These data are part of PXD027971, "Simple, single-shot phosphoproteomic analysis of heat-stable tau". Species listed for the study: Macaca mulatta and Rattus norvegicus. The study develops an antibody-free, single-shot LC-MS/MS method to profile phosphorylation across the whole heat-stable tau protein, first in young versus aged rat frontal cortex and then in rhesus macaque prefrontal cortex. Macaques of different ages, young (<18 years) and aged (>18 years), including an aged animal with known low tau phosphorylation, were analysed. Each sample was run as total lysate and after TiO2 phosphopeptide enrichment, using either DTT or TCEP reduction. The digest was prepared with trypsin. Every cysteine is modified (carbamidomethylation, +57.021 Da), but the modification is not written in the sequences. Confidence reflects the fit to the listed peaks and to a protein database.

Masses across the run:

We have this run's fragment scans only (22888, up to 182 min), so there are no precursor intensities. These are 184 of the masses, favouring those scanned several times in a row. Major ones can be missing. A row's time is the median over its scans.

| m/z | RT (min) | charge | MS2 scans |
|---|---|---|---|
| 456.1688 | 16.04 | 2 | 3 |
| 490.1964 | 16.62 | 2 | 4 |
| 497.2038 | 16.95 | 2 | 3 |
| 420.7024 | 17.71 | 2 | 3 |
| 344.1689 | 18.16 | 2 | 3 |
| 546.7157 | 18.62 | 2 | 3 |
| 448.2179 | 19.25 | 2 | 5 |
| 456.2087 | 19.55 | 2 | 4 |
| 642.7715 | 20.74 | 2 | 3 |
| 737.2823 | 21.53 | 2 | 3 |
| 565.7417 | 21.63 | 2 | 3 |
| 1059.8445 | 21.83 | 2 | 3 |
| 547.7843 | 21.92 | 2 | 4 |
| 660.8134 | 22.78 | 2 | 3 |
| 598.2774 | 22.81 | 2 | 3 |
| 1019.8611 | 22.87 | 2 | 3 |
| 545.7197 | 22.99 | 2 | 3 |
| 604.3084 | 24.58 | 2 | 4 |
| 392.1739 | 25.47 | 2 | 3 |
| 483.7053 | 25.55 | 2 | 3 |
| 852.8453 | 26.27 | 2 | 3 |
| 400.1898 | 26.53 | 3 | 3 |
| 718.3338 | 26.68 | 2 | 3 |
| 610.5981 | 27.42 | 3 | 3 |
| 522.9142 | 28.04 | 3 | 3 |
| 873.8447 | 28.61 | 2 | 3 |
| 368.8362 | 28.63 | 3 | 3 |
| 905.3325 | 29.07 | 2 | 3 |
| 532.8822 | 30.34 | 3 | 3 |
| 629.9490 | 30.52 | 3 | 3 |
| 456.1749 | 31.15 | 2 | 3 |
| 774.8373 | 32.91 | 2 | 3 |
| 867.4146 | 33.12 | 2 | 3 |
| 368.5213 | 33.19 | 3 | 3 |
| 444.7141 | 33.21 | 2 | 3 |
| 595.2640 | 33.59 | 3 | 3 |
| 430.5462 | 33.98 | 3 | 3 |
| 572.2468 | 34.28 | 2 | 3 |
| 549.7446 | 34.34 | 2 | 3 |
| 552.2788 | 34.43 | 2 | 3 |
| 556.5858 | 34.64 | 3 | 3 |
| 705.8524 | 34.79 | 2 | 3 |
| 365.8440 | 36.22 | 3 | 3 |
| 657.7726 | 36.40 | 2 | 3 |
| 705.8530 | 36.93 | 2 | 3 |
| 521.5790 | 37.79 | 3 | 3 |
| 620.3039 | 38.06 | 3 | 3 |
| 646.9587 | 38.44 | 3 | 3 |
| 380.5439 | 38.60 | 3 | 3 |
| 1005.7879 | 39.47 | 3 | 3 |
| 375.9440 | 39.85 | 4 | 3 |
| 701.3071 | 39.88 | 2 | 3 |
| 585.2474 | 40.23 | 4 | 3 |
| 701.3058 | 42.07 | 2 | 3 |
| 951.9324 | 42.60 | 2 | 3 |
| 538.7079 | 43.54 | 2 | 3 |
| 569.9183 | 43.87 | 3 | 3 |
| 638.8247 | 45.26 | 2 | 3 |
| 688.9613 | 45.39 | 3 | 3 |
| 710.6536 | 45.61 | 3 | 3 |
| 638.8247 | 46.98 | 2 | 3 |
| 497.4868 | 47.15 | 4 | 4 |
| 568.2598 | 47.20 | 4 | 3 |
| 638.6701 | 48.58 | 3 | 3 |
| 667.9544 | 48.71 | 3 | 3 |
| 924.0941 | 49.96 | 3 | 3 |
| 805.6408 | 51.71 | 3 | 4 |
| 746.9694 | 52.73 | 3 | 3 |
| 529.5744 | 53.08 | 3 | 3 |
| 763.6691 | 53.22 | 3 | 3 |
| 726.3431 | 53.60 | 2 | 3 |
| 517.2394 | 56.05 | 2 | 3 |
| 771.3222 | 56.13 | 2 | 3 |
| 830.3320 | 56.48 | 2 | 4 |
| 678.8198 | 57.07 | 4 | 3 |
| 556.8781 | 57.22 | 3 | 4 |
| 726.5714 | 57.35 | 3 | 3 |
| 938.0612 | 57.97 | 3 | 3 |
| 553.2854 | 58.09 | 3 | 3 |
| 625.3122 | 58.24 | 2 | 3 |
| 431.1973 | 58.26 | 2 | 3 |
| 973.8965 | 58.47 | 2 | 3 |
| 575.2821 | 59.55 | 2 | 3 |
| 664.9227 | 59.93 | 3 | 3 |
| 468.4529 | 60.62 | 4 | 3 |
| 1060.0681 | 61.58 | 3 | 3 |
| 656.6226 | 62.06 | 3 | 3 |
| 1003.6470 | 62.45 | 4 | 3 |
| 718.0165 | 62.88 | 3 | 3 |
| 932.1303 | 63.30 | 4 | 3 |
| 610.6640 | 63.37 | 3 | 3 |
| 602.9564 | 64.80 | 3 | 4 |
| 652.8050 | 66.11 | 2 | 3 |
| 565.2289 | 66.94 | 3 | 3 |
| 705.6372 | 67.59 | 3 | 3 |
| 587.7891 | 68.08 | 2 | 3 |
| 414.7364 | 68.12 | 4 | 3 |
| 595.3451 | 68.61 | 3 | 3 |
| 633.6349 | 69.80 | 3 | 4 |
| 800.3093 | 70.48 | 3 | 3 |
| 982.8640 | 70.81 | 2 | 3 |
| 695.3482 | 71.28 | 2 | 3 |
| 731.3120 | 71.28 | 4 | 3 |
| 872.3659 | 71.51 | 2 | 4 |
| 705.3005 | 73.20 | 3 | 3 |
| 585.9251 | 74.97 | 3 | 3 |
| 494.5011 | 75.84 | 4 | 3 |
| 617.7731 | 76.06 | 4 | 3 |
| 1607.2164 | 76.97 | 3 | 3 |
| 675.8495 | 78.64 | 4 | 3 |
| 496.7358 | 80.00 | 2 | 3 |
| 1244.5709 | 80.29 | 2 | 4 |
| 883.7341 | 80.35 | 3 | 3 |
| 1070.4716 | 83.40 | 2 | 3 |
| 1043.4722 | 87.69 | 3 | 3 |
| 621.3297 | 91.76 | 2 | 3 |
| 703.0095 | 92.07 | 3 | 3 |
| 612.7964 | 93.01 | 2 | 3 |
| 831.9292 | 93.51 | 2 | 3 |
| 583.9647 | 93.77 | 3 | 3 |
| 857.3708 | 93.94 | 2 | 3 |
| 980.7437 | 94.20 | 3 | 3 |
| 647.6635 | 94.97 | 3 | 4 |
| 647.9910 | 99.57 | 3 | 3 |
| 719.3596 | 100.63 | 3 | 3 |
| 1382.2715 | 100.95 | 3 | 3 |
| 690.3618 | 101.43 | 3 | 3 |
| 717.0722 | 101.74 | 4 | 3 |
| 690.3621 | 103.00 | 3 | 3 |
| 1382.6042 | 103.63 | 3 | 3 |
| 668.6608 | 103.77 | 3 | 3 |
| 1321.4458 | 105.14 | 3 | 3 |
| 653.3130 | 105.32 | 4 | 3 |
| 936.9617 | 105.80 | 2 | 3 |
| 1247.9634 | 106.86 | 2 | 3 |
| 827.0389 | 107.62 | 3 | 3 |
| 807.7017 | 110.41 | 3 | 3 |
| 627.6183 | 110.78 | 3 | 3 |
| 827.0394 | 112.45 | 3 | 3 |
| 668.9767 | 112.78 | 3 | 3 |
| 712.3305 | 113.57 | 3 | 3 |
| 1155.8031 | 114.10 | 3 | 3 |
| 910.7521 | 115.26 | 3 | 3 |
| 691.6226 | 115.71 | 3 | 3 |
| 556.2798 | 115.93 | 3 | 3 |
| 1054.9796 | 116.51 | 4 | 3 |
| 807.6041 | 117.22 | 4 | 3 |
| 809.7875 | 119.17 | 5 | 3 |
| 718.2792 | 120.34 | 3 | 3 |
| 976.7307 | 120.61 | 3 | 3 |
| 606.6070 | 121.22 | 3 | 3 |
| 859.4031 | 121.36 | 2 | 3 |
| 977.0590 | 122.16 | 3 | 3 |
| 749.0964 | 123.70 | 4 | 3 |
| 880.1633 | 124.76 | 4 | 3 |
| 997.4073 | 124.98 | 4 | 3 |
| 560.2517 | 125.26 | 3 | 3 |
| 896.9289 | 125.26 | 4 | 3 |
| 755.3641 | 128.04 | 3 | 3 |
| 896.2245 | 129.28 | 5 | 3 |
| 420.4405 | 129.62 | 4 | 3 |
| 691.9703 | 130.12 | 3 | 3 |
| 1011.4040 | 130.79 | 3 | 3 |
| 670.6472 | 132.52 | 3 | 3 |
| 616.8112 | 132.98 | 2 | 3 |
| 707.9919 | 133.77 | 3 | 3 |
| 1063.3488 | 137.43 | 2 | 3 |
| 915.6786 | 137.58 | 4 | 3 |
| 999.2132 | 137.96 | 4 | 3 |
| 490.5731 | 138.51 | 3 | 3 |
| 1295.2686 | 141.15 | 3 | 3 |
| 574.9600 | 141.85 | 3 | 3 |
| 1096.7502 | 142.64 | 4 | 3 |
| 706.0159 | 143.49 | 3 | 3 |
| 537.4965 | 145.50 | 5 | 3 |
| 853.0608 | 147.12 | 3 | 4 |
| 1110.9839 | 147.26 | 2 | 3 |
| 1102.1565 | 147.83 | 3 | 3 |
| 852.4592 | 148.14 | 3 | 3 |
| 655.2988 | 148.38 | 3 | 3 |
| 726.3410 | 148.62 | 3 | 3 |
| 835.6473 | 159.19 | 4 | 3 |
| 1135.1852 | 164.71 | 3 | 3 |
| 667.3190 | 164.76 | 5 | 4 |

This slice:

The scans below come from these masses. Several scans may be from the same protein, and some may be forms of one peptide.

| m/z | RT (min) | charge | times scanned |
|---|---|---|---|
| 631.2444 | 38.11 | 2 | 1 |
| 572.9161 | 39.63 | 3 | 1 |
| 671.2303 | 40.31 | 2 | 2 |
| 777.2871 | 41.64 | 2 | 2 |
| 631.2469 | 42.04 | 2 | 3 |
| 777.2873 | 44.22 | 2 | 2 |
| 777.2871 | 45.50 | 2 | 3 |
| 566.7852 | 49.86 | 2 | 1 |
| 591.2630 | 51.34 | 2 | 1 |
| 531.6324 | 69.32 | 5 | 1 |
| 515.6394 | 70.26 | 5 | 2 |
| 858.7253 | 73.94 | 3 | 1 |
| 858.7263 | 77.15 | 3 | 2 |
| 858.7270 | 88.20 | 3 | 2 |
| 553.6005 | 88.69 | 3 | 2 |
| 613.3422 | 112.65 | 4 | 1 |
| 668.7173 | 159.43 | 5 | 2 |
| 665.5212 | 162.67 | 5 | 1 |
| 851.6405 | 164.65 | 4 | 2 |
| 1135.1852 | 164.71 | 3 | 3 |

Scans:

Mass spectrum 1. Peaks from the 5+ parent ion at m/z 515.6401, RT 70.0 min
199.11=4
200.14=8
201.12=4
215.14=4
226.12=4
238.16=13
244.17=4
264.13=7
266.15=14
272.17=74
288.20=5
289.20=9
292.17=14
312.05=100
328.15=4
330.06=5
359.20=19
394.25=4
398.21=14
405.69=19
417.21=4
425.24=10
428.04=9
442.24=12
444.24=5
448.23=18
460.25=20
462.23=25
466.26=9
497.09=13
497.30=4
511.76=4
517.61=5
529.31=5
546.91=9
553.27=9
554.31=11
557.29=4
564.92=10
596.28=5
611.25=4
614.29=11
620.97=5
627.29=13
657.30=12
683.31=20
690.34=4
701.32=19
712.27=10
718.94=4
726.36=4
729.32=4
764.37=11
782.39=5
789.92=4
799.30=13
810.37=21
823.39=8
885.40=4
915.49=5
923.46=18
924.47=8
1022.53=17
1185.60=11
Top candidate: AKTDHGAEIVYKS[Phospho]PVVSGDTS[Phospho]PR (50%) / AKTDHGAEIVYKS[Phospho]PVVSGDT[Phospho]SPR (30%) / AKTDHGAEIVYKS[Phospho]PVVS[Phospho]GDTSPR (10%)
The site of the modification is ambiguous.
Source protein: Microtubule-associated protein tau (MAPT, P57786, Macaca mulatta)
Peak annotations (top candidate): y2 272.17; y6 712.27; y7 799.30; b2 200.14; b5 553.27; b8 810.37; b8^2 405.69; b9 923.46; b9^2 462.23; b10 1022.53; b10^2 511.76; b11 1185.60; y4-98 442.24; y6-98 614.29; y7-98 701.32; b15-98^2 789.92

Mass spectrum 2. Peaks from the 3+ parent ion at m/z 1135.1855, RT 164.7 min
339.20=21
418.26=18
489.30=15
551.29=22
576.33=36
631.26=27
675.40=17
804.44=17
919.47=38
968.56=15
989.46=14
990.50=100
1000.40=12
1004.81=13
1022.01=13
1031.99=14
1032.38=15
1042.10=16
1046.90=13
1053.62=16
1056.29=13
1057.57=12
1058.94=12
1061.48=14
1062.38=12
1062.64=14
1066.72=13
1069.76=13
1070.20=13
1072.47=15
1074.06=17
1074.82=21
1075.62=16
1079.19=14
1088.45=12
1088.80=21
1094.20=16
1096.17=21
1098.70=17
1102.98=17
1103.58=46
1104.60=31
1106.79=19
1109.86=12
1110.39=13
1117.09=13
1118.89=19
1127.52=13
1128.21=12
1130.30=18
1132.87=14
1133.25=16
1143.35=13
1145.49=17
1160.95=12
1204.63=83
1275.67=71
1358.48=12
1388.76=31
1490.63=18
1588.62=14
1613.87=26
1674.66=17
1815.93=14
Top candidate: HLSNVSS[Phospho]TGS[Phospho]IDMVDSPQLATLADEVSASLAK (15%) / HLSNVS[Phospho]STGS[Phospho]IDMVDSPQLATLADEVSASLAK (15%) / HLSNVS[Phospho]S[Phospho]TGSIDMVDSPQLATLADEVSASLAK (10%) / HLS[Phospho]NVSSTGS[Phospho]IDMVDSPQLATLADEVSASLAK (10%)
The site of the modification is ambiguous.
Source protein: Microtubule-associated protein tau (MAPT, P57786, Macaca mulatta), if the peptide is right
Peak annotations (top candidate): y4 418.26; y5 489.30; y6 576.33; y7 675.40; y8 804.44; y9 919.47; y10 990.50; y11 1103.58; y12 1204.63; y13 1275.67; y14 1388.76; y16 1613.87; y18 1815.93; b5 551.29; b14 1588.62; b11-98 1145.49; b14-98 1490.63; internal PQL 339.20

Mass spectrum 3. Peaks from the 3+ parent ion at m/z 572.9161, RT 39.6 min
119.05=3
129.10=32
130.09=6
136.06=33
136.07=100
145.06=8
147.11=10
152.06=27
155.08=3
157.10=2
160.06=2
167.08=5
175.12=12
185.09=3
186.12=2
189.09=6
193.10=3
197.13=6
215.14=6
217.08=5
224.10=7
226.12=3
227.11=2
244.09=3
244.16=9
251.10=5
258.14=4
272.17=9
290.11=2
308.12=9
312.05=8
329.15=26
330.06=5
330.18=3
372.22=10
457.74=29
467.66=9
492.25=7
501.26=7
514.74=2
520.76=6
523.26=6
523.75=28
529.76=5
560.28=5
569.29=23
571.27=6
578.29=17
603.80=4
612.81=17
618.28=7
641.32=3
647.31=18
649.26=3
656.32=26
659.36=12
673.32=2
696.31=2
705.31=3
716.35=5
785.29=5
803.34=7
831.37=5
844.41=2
Top candidate: SGYSSPGS[Phospho]PGTPGSRSR (90%) / SGYSS[Phospho]PGSPGTPGSRSR (10%)
The site of the modification is ambiguous.
Source protein: Microtubule-associated protein tau (MAPT, P57786, Macaca mulatta)
Peak annotations (top candidate): y1 175.12; y6 659.36; y6^2 330.18; y9^2 457.74; y12^2 618.28; y14^2 705.31; b2 145.06; b3 308.12; y10-98^2 492.25; y11-98^2 520.76; y12-98^2 569.29; y13-98^2 612.81; y14-98^2 656.32; y14-18^2 696.31; b3-18 290.11; internal PG 155.08; internal SP-28 157.10; internal SP-18 167.08; internal SP 185.09; internal YS 251.10; internal SSPG 329.15; immonium Y 136.07

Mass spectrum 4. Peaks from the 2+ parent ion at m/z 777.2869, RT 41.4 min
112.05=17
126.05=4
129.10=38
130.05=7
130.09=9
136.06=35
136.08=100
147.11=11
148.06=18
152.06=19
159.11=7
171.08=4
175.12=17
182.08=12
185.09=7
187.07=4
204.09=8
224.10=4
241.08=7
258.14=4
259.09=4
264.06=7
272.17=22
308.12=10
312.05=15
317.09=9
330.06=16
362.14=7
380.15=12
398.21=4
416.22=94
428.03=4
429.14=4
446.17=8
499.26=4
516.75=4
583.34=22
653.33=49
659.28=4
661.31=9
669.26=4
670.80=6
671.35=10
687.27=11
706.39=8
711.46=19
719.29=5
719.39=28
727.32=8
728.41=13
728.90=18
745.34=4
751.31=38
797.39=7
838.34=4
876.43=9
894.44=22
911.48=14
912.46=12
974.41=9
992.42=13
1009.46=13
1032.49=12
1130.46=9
Top candidate: SGYSS[Phospho]PGSPGT[Phospho]PGSR (70%) / SGYS[Phospho]SPGSPGT[Phospho]PGSR (30%)
The site of the modification is ambiguous.
Source protein: Microtubule-associated protein tau (MAPT, P57786, Macaca mulatta)
Peak annotations (top candidate): y1 175.12; y4 416.22; y7 751.31; y8 838.34; y10 992.42; b3 308.12; y4-18 398.21; y5-98 499.26; y7-98 653.33; y9-98 797.39; y10-98 894.44; y10-18 974.41; immonium Y 136.08

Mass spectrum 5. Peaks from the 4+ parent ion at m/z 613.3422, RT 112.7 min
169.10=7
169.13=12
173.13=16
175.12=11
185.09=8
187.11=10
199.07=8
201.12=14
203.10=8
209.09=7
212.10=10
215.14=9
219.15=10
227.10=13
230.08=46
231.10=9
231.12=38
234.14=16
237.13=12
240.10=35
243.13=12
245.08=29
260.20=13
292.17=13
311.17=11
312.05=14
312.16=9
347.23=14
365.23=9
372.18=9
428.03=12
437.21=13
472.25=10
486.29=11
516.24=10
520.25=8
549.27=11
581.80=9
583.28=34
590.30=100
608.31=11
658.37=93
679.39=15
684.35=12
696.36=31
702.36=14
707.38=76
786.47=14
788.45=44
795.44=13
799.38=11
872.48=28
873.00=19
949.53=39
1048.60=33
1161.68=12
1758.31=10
Top candidate: DNIKHVPGGGSVQIVYKPVDLSK (99%)
Source protein: Microtubule-associated protein tau (MAPT, P57786, Macaca mulatta)
Peak annotations: y2 234.14; y3 347.23; y6 658.37; y7 786.47; y8 949.53; y9 1048.60; y10 1161.68; y15^2 795.44; y17^2 872.48; b2 230.08; b5 608.31; b6 707.38; b5-18 590.30; a6 679.39; internal SV-18 169.10; internal LS-28 173.13; internal SV 187.11; internal LS 201.12; internal PGG 212.10; internal HV 237.13; internal YK 292.17; internal VPGG 311.17; internal PVD 312.16; internal KHV 365.23

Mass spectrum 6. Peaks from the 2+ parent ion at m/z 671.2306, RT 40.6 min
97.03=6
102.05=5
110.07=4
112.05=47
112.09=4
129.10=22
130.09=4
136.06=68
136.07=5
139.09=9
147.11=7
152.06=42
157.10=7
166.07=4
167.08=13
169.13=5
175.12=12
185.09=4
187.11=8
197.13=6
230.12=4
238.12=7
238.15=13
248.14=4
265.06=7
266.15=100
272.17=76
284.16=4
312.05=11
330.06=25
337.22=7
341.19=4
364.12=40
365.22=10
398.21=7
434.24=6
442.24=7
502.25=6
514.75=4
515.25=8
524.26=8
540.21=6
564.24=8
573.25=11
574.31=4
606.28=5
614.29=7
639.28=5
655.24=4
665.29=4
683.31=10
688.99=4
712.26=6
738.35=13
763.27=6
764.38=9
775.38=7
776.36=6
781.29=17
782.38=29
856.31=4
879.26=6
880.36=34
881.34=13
Top candidate: S[Phospho]PVVS[Phospho]GDTS[Phospho]PR (95%)
Source protein: Microtubule-associated protein tau (MAPT, P57786, Macaca mulatta)
Peak annotations: y1 175.12; y2 272.17; y4 540.21; y5 655.24; y6 712.26; y7 879.26; b2 265.06; b3 364.12; y3-98 341.19; y4-98 442.24; y6-98 614.29; y7-98 781.29; y8-98 880.36; b2-98 167.08; b3-98 266.15; b4-98 365.22; internal PV-28 169.13; internal PV 197.13; immonium R-17 112.09

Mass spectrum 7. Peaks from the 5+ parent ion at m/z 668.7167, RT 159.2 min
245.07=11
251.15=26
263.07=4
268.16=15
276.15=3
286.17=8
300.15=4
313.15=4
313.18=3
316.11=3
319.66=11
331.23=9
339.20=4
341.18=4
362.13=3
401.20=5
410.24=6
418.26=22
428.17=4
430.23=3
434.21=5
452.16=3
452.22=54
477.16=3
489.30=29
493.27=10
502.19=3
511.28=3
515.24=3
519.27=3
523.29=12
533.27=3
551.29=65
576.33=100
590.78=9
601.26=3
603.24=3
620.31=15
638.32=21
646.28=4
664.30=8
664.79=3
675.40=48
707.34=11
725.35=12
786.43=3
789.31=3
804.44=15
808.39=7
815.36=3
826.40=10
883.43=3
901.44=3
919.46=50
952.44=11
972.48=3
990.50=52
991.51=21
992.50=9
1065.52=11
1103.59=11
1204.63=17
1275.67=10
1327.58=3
Top candidate: HLSNVSSTGS[Phospho]IDM[Oxidation]VDSPQLATLADEVSASLAK (95%)
Source protein: Microtubule-associated protein tau (MAPT, P57786, Macaca mulatta)
Peak annotations: y3 331.23; y4 418.26; y5 489.30; y6 576.33; y7 675.40; y8 804.44; y9 919.46; y10 990.50; y11 1103.59; y12 1204.63; y13 1275.67; b2 251.15; b4 452.22; b5 551.29; b5^2 276.15; b6 638.32; b6^2 319.66; b7 725.35; b8 826.40; b9 883.43; y8-18 786.43; y10-18 972.48; b4-18 434.21; b6-18 620.31; b7-18 707.34; b8-18 808.39; b10-98 952.44; b11-98 1065.52; b11-98^2 533.27; b12-98^2 590.78; b13-98 1327.58; b13-98^2 664.30; a5 523.29; internal DE 245.07; internal DM[Oxidation] 263.07; internal LAT-18 268.16; internal LAT 286.17; internal LAD 300.15; internal SPQ 313.15; internal QLA 313.18; internal ADE 316.11; internal DM[Oxidation]V 362.13; internal TLAD 401.20; internal DM[Oxidation]VD 477.16; internal PQLAT 511.28

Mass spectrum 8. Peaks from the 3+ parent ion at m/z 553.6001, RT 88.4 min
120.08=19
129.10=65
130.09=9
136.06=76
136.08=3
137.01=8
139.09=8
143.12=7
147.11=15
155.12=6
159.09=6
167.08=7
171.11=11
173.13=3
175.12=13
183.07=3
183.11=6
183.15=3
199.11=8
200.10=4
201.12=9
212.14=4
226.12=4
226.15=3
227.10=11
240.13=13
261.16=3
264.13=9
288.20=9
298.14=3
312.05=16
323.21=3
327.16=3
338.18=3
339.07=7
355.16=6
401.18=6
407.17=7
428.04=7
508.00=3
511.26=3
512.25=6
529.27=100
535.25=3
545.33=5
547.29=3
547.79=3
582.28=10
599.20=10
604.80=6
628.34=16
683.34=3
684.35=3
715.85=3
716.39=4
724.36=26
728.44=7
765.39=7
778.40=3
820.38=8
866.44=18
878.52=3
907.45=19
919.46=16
Top candidate: IGS[Phospho]LDNITHVPGGGNK (99%)
Source protein: Microtubule-associated protein tau (MAPT, P57786, Macaca mulatta)
Peak annotations: y1 147.11; y2 261.16; y6 529.27; y7 628.34; y8 765.39; y9 866.44; y12^2 604.80; b2 171.11; y1-18 129.10; y1-17 130.09; y6-17 512.25; y15-98^2 724.36; b3-98 240.13; b6-98 582.28; a2 143.12; internal THV 338.18

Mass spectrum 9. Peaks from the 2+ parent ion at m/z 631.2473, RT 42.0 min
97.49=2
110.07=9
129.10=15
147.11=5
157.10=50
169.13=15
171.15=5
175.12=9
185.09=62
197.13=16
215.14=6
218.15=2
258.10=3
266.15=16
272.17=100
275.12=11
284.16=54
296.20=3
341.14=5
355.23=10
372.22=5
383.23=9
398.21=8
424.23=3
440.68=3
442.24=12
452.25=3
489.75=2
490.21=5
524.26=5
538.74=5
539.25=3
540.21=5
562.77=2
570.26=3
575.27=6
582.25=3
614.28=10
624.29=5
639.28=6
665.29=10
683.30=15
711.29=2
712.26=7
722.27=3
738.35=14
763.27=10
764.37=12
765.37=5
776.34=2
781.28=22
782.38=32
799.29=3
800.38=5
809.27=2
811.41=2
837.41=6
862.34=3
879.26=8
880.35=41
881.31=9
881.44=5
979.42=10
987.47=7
Compared with scan 6, this peptide measures about 79.97 Da lighter. Shared peaks include that scan's y1, y2, y4, y6 and y7. Shifted by that mass: that scan's b2 to 185.09, b3 to 284.16.
Top candidate: SPVVS[Phospho]GDTS[Phospho]PR (95%)
Source protein: Microtubule-associated protein tau (MAPT, P57786, Macaca mulatta)
Peak annotations: y1 175.12; y2 272.17; y4 540.21; y6 712.26; y7 879.26; b2 185.09; b3 284.16; b4 383.23; b7 722.27; y4-98 442.24; y6-98 614.28; y7-98 781.28; y8-98 880.35; y8-98^2 440.68; y9-98 979.42; y9-98^2 490.21; y10-98^2 538.74; b3-18 266.15; b5-98 452.25; b7-98 624.29; a2 157.10; a4 355.23; prec-98^2 582.25; internal PV-28 169.13; internal PV 197.13; internal PVV 296.20

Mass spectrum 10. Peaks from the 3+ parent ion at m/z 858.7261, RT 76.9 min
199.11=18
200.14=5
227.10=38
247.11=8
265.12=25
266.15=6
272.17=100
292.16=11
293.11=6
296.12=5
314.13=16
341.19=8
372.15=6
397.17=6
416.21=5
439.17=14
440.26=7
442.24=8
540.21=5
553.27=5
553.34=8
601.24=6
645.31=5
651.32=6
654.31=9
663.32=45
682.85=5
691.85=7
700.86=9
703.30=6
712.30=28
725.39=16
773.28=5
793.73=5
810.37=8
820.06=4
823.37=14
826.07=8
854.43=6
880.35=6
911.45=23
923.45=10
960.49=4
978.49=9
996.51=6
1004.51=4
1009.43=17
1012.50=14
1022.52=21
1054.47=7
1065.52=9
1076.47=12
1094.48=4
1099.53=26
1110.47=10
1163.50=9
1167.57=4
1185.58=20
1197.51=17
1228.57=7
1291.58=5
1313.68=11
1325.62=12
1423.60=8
Top candidate: AKTDHGAEIVYKSPVVS[Phospho]GDTS[Phospho]PR (85%) / AKTDHGAEIVYKS[Phospho]PVVSGDTS[Phospho]PR (10%)
The site of the modification is ambiguous.
Source protein: Microtubule-associated protein tau (MAPT, P57786, Macaca mulatta)
Peak annotations (top candidate): y2 272.17; y3 439.17; y4 540.21; b2 200.14; b4 416.21; b5 553.27; b8 810.37; b9 923.45; b10 1022.52; b11 1185.58; b12 1313.68; b13^2 700.86; y3-98 341.19; y4-98 442.24; y8-98 880.35; y10-98 1076.47; y11-98 1163.50; b7-18 663.32; b8-17^2 397.17; b10-18 1004.51; b11-18 1167.57; b13-18^2 691.85; prec-98^3 826.07; internal YK 292.16

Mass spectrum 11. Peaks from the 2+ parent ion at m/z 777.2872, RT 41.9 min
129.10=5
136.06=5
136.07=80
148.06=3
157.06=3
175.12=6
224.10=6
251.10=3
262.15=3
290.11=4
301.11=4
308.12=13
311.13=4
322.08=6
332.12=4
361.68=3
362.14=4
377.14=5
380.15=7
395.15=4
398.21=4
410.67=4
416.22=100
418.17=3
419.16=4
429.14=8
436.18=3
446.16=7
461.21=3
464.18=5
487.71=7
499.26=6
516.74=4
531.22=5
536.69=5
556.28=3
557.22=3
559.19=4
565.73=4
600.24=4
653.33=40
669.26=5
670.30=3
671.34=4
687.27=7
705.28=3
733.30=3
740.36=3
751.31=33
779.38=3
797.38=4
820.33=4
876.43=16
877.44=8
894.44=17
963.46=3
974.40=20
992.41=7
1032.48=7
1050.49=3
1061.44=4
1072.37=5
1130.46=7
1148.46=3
Compared with scan 3, the neutral mass is about 163.17 Da lighter. Shared peaks include scan 3's b3 and y1. Shifted by that mass, divided by the ion's charge: scan 3's y12^2 to 536.69 (y10^2 here).
Top candidate: SGYSSPGS[Phospho]PGT[Phospho]PGSR (60%) / SGYSS[Phospho]PGSPGT[Phospho]PGSR (35%)
The site of the modification is ambiguous.
Source protein: Microtubule-associated protein tau (MAPT, P57786, Macaca mulatta)
Peak annotations (top candidate): y1 175.12; y2 262.15; y4 416.22; y7 751.31; y10 1072.37; y10^2 536.69; b3 308.12; b4 395.15; y4-18 398.21; y5-98 499.26; y6-98 556.28; y7-98 653.33; y7-18 733.30; y8-98 820.33; y8-98^2 410.67; y10-98 974.40; y10-98^2 487.71; y11-98 1061.44; y11-98^2 531.22; y12-98 1148.46; b3-18 290.11; b4-18 377.14; b5-18 464.18; b8-98 705.28; internal YS 251.10; internal PGS[Phospho] 322.08; immonium Y 136.07

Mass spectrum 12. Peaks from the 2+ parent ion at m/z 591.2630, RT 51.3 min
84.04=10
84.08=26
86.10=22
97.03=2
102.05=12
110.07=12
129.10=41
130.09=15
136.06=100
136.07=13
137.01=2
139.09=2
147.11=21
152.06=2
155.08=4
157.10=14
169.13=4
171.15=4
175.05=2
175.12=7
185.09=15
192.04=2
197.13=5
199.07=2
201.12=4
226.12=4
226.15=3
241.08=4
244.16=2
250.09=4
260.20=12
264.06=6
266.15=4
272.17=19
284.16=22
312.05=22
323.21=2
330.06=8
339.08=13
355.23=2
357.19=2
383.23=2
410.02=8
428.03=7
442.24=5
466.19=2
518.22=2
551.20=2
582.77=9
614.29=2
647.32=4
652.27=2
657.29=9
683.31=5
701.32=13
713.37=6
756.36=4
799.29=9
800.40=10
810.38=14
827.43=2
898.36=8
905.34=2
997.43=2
Relative to scan 9, this peptide measures about 79.97 Da lighter. Shared peaks include scan 9's b2, b3, b4, y1 and y2. Moved by the same mass: that scan's y7 to 799.29.
Top candidate: SPVVSGDTS[Phospho]PR (85%) / SPVVSGDT[Phospho]SPR (10%)
The site of the modification is ambiguous.
Source protein: Microtubule-associated protein tau (MAPT, P57786, Macaca mulatta)
Peak annotations (top candidate): y1 175.12; y2 272.17; y7 799.29; y8 898.36; y9 997.43; b2 185.09; b3 284.16; b4 383.23; y4-98 442.24; y6-98 614.29; y7-98 701.32; b3-18 266.15; a2 157.10; a4 355.23

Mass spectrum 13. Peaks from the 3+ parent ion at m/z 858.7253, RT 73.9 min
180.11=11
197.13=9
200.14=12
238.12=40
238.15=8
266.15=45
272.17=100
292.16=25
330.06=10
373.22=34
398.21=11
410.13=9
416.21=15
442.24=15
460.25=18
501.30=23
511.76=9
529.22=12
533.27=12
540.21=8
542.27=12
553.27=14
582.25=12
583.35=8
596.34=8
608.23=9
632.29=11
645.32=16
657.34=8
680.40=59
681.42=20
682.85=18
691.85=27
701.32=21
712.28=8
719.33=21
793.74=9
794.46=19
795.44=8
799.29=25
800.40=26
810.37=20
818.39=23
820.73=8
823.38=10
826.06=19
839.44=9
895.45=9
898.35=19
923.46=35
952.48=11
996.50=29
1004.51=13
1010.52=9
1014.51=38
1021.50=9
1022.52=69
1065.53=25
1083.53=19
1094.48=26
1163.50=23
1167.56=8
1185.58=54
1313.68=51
Same precursor as scan 10, but 3 min earlier. A modification may sit on another residue here, which would move the fragments between the two sites. The peaks in common include scan 10's b5, b8, b9, b10, b11, b12, y2 and y4.
Top candidate: AKTDHGAEIVYKS[Phospho]PVVSGDTS[Phospho]PR (75%) / AKTDHGAEIVYKS[Phospho]PVVS[Phospho]GDTSPR (20%)
The site of the modification is ambiguous.
Source protein: Microtubule-associated protein tau (MAPT, P57786, Macaca mulatta)
Peak annotations (top candidate): y2 272.17; y4 540.21; y7 799.29; y10 1094.48; b2 200.14; b4 416.21; b5 553.27; b8 810.37; b9 923.46; b10 1022.52; b10^2 511.76; b11 1185.58; b12 1313.68; b12^2 657.34; y4-98 442.24; y7-98 701.32; y10-98 996.50; y11-98 1163.50; y11-98^2 582.25; b10-18 1004.51; b11-18 1167.56; b13-98^2 691.85; b16-98^2 839.44; a9 895.45; prec-98^3 826.06; internal PV 197.13; internal YK 292.16

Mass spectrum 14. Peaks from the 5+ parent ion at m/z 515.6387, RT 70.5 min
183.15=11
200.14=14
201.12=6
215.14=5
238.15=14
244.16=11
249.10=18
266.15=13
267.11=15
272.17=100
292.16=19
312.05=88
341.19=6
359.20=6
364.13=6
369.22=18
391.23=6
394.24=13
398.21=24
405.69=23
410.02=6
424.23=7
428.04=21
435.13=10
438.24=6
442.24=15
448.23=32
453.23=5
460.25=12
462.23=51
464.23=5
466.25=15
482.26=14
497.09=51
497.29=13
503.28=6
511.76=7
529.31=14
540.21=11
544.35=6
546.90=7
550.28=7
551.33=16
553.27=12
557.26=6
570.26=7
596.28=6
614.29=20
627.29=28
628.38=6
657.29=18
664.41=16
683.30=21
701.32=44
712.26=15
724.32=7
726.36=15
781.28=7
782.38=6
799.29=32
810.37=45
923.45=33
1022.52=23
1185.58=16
The same neutral mass as scan 10, in a different charge state, but 6 min earlier. A modification may sit on another residue here, which would move the fragments between the two sites. Shared peaks include that scan's b2, b5, b8, b9, b10, b11, y2 and y4.
Top candidate: AKTDHGAEIVYKS[Phospho]PVVSGDTS[Phospho]PR (80%) / AKTDHGAEIVYKS[Phospho]PVVSGDT[Phospho]SPR (20%)
The site of the modification is ambiguous.
Source protein: Microtubule-associated protein tau (MAPT, P57786, Macaca mulatta)
Peak annotations (top candidate): y2 272.17; y4 540.21; y6 712.26; y7 799.29; b2 200.14; b5 553.27; b8 810.37; b8^2 405.69; b9 923.45; b9^2 462.23; b10 1022.52; b10^2 511.76; b11 1185.58; y3-98 341.19; y4-98 442.24; y5-98 557.26; y6-98 614.29; y7-98 701.32; y7-18 781.28; b9-18^2 453.23; internal YK 292.16; internal S[Phospho]PV 364.13; internal VYK 391.23

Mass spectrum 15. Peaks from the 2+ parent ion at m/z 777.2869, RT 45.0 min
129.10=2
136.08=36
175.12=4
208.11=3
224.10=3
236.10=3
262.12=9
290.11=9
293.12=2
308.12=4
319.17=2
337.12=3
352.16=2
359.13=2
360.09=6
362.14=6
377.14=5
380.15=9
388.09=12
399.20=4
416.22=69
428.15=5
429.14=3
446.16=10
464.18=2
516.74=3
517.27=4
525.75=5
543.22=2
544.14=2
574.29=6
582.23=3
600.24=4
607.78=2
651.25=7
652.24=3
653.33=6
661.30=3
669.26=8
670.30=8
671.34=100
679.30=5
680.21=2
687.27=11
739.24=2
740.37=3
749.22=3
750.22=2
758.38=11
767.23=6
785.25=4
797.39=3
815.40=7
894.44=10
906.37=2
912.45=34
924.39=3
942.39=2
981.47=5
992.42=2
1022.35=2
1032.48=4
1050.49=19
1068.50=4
Top candidate: S[Phospho]GYSS[Phospho]PGSPGTPGSR (90%) / SGYS[Phospho]S[Phospho]PGSPGTPGSR (5%)
The site of the modification is ambiguous.
Source protein: Microtubule-associated protein tau (MAPT, P57786, Macaca mulatta)
Peak annotations (top candidate): y1 175.12; y3 319.17; y4 416.22; y5 517.27; y6 574.29; y7 671.34; y8 758.38; y9 815.40; y10 912.45; b3 388.09; y4-17 399.20; y7-18 653.33; y8-18 740.37; y9-18 797.39; y10-18 894.44; y11-98 981.47; y12-98 1068.50; b3-98 290.11; b4-98 377.14; b5-98 544.14; b8-98 785.25; a3 360.09; internal GYS 308.12; immonium Y 136.08

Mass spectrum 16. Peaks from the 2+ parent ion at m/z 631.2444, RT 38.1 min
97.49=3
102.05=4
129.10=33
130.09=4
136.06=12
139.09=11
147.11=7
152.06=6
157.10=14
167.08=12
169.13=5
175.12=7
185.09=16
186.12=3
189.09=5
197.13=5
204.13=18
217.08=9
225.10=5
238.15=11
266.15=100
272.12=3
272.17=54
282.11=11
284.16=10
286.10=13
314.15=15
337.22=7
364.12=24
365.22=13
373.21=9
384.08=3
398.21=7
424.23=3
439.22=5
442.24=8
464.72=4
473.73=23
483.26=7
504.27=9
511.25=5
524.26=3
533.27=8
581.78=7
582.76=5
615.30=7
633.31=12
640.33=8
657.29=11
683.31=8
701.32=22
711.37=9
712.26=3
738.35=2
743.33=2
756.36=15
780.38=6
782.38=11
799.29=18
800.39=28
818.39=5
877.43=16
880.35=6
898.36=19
The same precursor as scan 9, but 4 min earlier. A modification may sit on another residue here, which would move the fragments between the two sites. The peaks in common include that scan's y1, y2 and y6.
Top candidate: S[Phospho]PVVSGDTS[Phospho]PR (95%)
Source protein: Microtubule-associated protein tau (MAPT, P57786, Macaca mulatta)
Peak annotations: y1 175.12; y2 272.17; y6 712.26; y7 799.29; y8 898.36; b3 364.12; y4-98 442.24; y7-98 701.32; y8-18 880.35; b2-98 167.08; b3-98 266.15; b4-98 365.22; internal PV-28 169.13; internal DT-28 189.09; internal PV 197.13; internal DT 217.08; internal DTS[Phospho] 384.08

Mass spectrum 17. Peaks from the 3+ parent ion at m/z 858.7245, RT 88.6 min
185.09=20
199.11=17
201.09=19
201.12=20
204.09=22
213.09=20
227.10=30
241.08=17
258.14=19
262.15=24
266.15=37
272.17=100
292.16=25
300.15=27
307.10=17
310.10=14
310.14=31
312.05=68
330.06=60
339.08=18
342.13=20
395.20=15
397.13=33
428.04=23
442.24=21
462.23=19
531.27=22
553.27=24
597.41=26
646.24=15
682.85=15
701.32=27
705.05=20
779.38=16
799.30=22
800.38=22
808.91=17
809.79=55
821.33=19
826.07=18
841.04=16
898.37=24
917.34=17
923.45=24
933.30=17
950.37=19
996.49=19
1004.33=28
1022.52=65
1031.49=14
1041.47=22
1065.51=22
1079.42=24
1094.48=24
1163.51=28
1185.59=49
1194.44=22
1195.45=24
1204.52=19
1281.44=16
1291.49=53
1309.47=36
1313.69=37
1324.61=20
The same precursor as scan 10, but 12 min later. A modification may sit on another residue here, which would move the fragments between the two sites. Shared peaks include that scan's b5, b9, b10, b11, b12 and y2.
Top candidate: AKTDHGAEIVYKS[Phospho]PVVSGDTS[Phospho]PR (85%)
Source protein: Microtubule-associated protein tau (MAPT, P57786, Macaca mulatta)
Peak annotations: y2 272.17; y7 799.30; y8 898.37; y10 1094.48; b5 553.27; b9 923.45; b9^2 462.23; b10 1022.52; b11 1185.59; b12 1313.69; y4-98 442.24; y7-98 701.32; y8-98 800.38; y10-98 996.49; y11-98 1163.51; prec-98^3 826.07

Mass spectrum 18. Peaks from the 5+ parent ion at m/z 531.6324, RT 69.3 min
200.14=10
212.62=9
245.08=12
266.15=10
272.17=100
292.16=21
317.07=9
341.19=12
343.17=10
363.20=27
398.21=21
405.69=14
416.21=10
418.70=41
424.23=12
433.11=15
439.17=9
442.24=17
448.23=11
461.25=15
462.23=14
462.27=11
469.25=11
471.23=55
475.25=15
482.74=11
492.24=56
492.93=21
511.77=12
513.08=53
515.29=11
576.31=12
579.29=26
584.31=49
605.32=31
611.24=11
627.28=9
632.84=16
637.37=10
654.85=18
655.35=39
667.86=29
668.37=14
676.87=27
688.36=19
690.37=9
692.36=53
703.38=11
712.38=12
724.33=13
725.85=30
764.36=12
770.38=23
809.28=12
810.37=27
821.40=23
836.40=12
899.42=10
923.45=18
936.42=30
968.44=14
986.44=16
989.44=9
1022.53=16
Against scan 10, the neutral mass is about 79.97 Da heavier. Recurring here: scan 10's b2, b4, b8, b9, b10, y2 and y3.
Top candidate: AKTDHGAEIVYKS[Phospho]PVVS[Phospho]GDTS[Phospho]PR (55%) / AKTDHGAEIVY[Phospho]KSPVVS[Phospho]GDTS[Phospho]PR (10%)
The site of the modification is ambiguous.
Source protein: Microtubule-associated protein tau (MAPT, P57786, Macaca mulatta), if the peptide is right
Peak annotations (top candidate): y2 272.17; y3 439.17; b2 200.14; b4 416.21; b8 810.37; b8^2 405.69; b9 923.45; b9^2 462.23; b10 1022.53; b10^2 511.77; y3-98 341.19; y4-98 442.24

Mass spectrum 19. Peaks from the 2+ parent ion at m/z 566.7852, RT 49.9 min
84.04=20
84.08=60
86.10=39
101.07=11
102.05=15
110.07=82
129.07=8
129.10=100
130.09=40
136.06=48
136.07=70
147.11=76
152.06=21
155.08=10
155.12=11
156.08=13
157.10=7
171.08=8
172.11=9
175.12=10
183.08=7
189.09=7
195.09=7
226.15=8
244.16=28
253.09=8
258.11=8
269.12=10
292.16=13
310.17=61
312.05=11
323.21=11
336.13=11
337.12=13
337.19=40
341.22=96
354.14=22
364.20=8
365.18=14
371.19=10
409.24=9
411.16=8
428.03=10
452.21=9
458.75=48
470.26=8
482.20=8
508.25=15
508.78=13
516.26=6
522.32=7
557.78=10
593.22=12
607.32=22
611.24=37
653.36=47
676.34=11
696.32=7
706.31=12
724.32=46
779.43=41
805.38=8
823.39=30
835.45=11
Top candidate: TDHGAEIVYK (99%)
Source protein: Microtubule-associated protein tau (MAPT, P57786, Macaca mulatta)
Peak annotations: y1 147.11; y2 310.17; y3 409.24; y4 522.32; y7 779.43; y8^2 458.75; y9^2 516.26; b3 354.14; b4 411.16; b5 482.20; b6 611.24; b7 724.32; b8 823.39; y1-18 129.10; y1-17 130.09; y2-18 292.16; b3-18 336.13; b6-18 593.22; b7-18 706.31; b8-18 805.38; a2 189.09; a7 696.32; prec-18^2 557.78; internal GA-28 101.07; internal GA 129.07; internal HG 195.09; internal DH 253.09; internal GAE 258.11; internal GAEI 371.19; immonium E-18 84.04; immonium K-17 84.08; immonium L/I 86.10; immonium E 102.05; immonium H 110.07; immonium Y 136.07

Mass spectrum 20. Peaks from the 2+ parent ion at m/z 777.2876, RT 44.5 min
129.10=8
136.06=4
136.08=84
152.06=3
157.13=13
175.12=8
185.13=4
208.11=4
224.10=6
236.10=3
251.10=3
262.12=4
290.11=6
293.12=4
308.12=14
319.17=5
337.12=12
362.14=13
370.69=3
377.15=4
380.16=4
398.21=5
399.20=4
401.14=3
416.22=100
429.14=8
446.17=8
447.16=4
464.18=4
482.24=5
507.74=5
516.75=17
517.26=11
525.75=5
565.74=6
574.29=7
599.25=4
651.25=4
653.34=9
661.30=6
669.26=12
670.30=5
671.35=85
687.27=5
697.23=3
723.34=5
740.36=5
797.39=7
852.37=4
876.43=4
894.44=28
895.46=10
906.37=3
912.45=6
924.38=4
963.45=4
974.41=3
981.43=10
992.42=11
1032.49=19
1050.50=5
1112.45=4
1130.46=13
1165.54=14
Same precursor as scan 15. A modification may sit on another residue here, which would move the fragments between the two sites. Shared peaks include that scan's y1, y3, y4, y6 and y7.
Top candidate: SGYSS[Phospho]PGS[Phospho]PGTPGSR (60%) / SGYS[Phospho]SPGS[Phospho]PGTPGSR (40%)
The site of the modification is ambiguous.
Source protein: Microtubule-associated protein tau (MAPT, P57786, Macaca mulatta)
Peak annotations (top candidate): y1 175.12; y3 319.17; y4 416.22; y6 574.29; y7 671.35; y10 992.42; b3 308.12; y4-18 398.21; y4-17 399.20; y7-18 653.34; y8-98 740.36; y8-98^2 370.69; y9-98 797.39; y10-98 894.44; y10-18 974.41; b3-18 290.11; b4-18 377.15; b5-98 464.18; internal YS 251.10; immonium Y 136.08

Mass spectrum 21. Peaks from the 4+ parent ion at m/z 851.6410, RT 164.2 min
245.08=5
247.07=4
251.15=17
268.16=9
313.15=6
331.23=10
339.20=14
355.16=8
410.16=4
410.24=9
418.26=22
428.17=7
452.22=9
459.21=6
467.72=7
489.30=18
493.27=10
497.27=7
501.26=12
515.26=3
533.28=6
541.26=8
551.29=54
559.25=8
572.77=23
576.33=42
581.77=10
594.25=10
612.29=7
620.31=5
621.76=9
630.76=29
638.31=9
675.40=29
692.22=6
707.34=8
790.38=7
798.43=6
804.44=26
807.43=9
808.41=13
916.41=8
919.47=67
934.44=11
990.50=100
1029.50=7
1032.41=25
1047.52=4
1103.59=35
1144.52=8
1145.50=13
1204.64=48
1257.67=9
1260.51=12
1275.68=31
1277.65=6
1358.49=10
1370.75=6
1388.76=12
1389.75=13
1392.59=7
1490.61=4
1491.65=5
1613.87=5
Top candidate: HLSNVSS[Phospho]TGS[Phospho]IDMVDSPQLATLADEVSASLAK (35%) / HLSNVSS[Phospho]T[Phospho]GSIDMVDSPQLATLADEVSASLAK (25%) / HLSNVSST[Phospho]GS[Phospho]IDMVDSPQLATLADEVSASLAK (15%) / HLSNVS[Phospho]STGS[Phospho]IDMVDSPQLATLADEVSASLAK (10%)
The site of the modification is ambiguous.
Source protein: Microtubule-associated protein tau (MAPT, P57786, Macaca mulatta)
Peak annotations (top candidate): y3 331.23; y4 418.26; y5 489.30; y6 576.33; y7 675.40; y8 804.44; y9 919.47; y10 990.50; y11 1103.59; y12 1204.64; y13 1275.68; y14 1388.76; y16 1613.87; y16^2 807.43; b2 251.15; b4 452.22; b5 551.29; b12 1358.49; y13-18 1257.67; y14-18 1370.75; y16-18^2 798.43; b5-18 533.28; b6-18 620.31; b7-98 707.34; b10-98 1032.41; b11-98 1145.50; b12-98 1260.51; b12-98^2 630.76; b14-98 1490.61; internal DE 245.08; internal DM 247.07; internal SPQ 313.15; internal PQL 339.20; internal PQLA 410.24; internal DSPQ 428.17; y14 iso1 1389.75

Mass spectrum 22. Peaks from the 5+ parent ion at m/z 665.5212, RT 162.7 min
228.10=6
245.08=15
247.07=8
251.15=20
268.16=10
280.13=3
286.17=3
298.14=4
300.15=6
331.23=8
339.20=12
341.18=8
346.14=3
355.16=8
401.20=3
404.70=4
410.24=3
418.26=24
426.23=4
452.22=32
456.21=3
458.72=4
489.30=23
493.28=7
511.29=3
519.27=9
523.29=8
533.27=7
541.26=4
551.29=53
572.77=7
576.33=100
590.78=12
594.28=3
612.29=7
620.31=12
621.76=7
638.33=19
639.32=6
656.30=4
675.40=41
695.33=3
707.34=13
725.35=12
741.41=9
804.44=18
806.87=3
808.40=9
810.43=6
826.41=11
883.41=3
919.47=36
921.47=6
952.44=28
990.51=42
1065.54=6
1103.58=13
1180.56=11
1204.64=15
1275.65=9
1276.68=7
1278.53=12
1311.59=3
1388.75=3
Against scan 7, this peptide measures about 15.98 Da lighter. Shared peaks include scan 7's y6, y7, y8, y9, y10, y11, y12 and y13.
Top candidate: HLSNVSSTGS[Phospho]IDMVDSPQLATLADEVSASLAK (90%) / HLSNVSST[Phospho]GSIDMVDSPQLATLADEVSASLAK (5%)
The site of the modification is ambiguous.
Source protein: Microtubule-associated protein tau (MAPT, P57786, Macaca mulatta)
Peak annotations (top candidate): y3 331.23; y4 418.26; y5 489.30; y6 576.33; y7 675.40; y8 804.44; y9 919.47; y10 990.51; y11 1103.58; y12 1204.64; y13 1275.65; y14 1388.75; b2 251.15; b4 452.22; b5 551.29; b6 638.33; b7 725.35; b8 826.41; b9 883.41; b12 1278.53; b5-18 533.27; b6-18 620.31; b7-18 707.34; b8-18 808.40; b8-18^2 404.70; b10-98 952.44; b11-98 1065.54; b12-98 1180.56; b12-98^2 590.78; b13-98 1311.59; b13-98^2 656.30; b16-98^2 806.87; a5 523.29; internal DE 245.08; internal DM 247.07; internal LAT-18 268.16; internal LAT 286.17; internal LAD 300.15; internal PQL 339.20; internal DMV 346.14; internal TLAD 401.20; internal PQLA 410.24; internal SPQL 426.23; internal PQLAT 511.29

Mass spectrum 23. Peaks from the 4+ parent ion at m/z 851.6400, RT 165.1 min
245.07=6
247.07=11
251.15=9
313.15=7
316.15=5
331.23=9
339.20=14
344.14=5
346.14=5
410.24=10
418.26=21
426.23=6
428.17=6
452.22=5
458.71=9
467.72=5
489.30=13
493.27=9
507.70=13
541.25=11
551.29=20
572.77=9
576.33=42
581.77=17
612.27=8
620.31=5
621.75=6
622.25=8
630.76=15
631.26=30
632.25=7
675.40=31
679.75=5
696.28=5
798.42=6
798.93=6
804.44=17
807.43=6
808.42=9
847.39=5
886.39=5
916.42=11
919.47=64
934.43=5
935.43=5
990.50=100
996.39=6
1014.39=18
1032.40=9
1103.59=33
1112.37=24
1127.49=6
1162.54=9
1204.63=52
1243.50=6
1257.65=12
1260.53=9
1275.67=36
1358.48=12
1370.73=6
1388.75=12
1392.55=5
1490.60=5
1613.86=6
Top candidate: HLSNVS[Phospho]S[Phospho]TGSIDMVDSPQLATLADEVSASLAK (45%) / HLSNVS[Phospho]ST[Phospho]GSIDMVDSPQLATLADEVSASLAK (20%) / HLSNVSS[Phospho]T[Phospho]GSIDMVDSPQLATLADEVSASLAK (10%) / HLSNVS[Phospho]STGS[Phospho]IDMVDSPQLATLADEVSASLAK (10%)
The site of the modification is ambiguous.
Source protein: Microtubule-associated protein tau (MAPT, P57786, Macaca mulatta)
Peak annotations (top candidate): y3 331.23; y4 418.26; y5 489.30; y6 576.33; y7 675.40; y8 804.44; y9 919.47; y10 990.50; y11 1103.59; y12 1204.63; y13 1275.67; y14 1388.75; y16 1613.86; y16^2 807.43; b2 251.15; b4 452.22; b5 551.29; b12 1358.48; b12^2 679.75; y13-18 1257.65; y14-18 1370.73; b6-98 620.31; b10-98 1032.40; b10-18 1112.37; b12-98^2 630.76; b13-98^2 696.28; internal DE 245.07; internal DM 247.07; internal SPQ 313.15; internal SID 316.15; internal PQL 339.20; internal DEV 344.14; internal DMV 346.14; internal PQLA 410.24; internal SPQL 426.23; internal DSPQ 428.17

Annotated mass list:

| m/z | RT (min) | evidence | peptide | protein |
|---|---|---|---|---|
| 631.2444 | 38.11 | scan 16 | S[Phospho]PVVSGDTS[Phospho]PR | MAPT |
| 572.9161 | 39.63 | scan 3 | SGYSSPGS[Phospho]PGTPGSRSR (site uncertain) | MAPT |
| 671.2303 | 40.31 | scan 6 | S[Phospho]PVVS[Phospho]GDTS[Phospho]PR | MAPT |
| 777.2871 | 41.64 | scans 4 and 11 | SGYSS[Phospho]PGSPGT[Phospho]PGSR (site uncertain) | MAPT |
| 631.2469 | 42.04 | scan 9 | SPVVS[Phospho]GDTS[Phospho]PR | MAPT |
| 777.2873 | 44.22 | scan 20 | SGYSS[Phospho]PGS[Phospho]PGTPGSR (site uncertain) | MAPT |
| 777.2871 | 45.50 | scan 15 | S[Phospho]GYSS[Phospho]PGSPGTPGSR (site uncertain) | MAPT |
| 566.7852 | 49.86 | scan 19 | TDHGAEIVYK | MAPT |
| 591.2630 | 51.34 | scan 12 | SPVVSGDTS[Phospho]PR (site uncertain) | MAPT |
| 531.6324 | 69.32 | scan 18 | AKTDHGAEIVYKS[Phospho]PVVS[Phospho]GDTS[Phospho]PR (uncertain) | MAPT, if the peptide is right |
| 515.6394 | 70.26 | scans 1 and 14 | AKTDHGAEIVYKS[Phospho]PVVSGDTS[Phospho]PR (site uncertain) | MAPT |
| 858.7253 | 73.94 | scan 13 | AKTDHGAEIVYKS[Phospho]PVVSGDTS[Phospho]PR (site uncertain) | MAPT |
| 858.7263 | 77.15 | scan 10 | AKTDHGAEIVYKSPVVS[Phospho]GDTS[Phospho]PR (site uncertain) | MAPT |
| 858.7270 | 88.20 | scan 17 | AKTDHGAEIVYKS[Phospho]PVVSGDTS[Phospho]PR | MAPT |
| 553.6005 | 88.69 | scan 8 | IGS[Phospho]LDNITHVPGGGNK | MAPT |
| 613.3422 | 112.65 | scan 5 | DNIKHVPGGGSVQIVYKPVDLSK | MAPT |
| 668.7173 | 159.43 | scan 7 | HLSNVSSTGS[Phospho]IDM[Oxidation]VDSPQLATLADEVSASLAK | MAPT |
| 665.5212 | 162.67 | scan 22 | HLSNVSSTGS[Phospho]IDMVDSPQLATLADEVSASLAK (site uncertain) | MAPT |
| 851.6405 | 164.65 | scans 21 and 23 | HLSNVS[Phospho]S[Phospho]TGSIDMVDSPQLATLADEVSASLAK (site uncertain) | MAPT |
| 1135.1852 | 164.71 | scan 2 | HLSNVSS[Phospho]TGS[Phospho]IDMVDSPQLATLADEVSASLAK (only a guess) | MAPT, if the peptide is right |

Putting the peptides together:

- Scans 1, 3, 4, 5, 6, 7, 8, 9, 10, 11, 12, 13, 14, 15, 16, 17, 19, 20, 21, 22 and 23: 8 peptides of Microtubule-associated protein tau (MAPT, P57786, Macaca mulatta). These scans cover residues 213-229, 313-335, 372-387 and 402-456 of its 459 residues. Scans 2 and 18 may belong here too.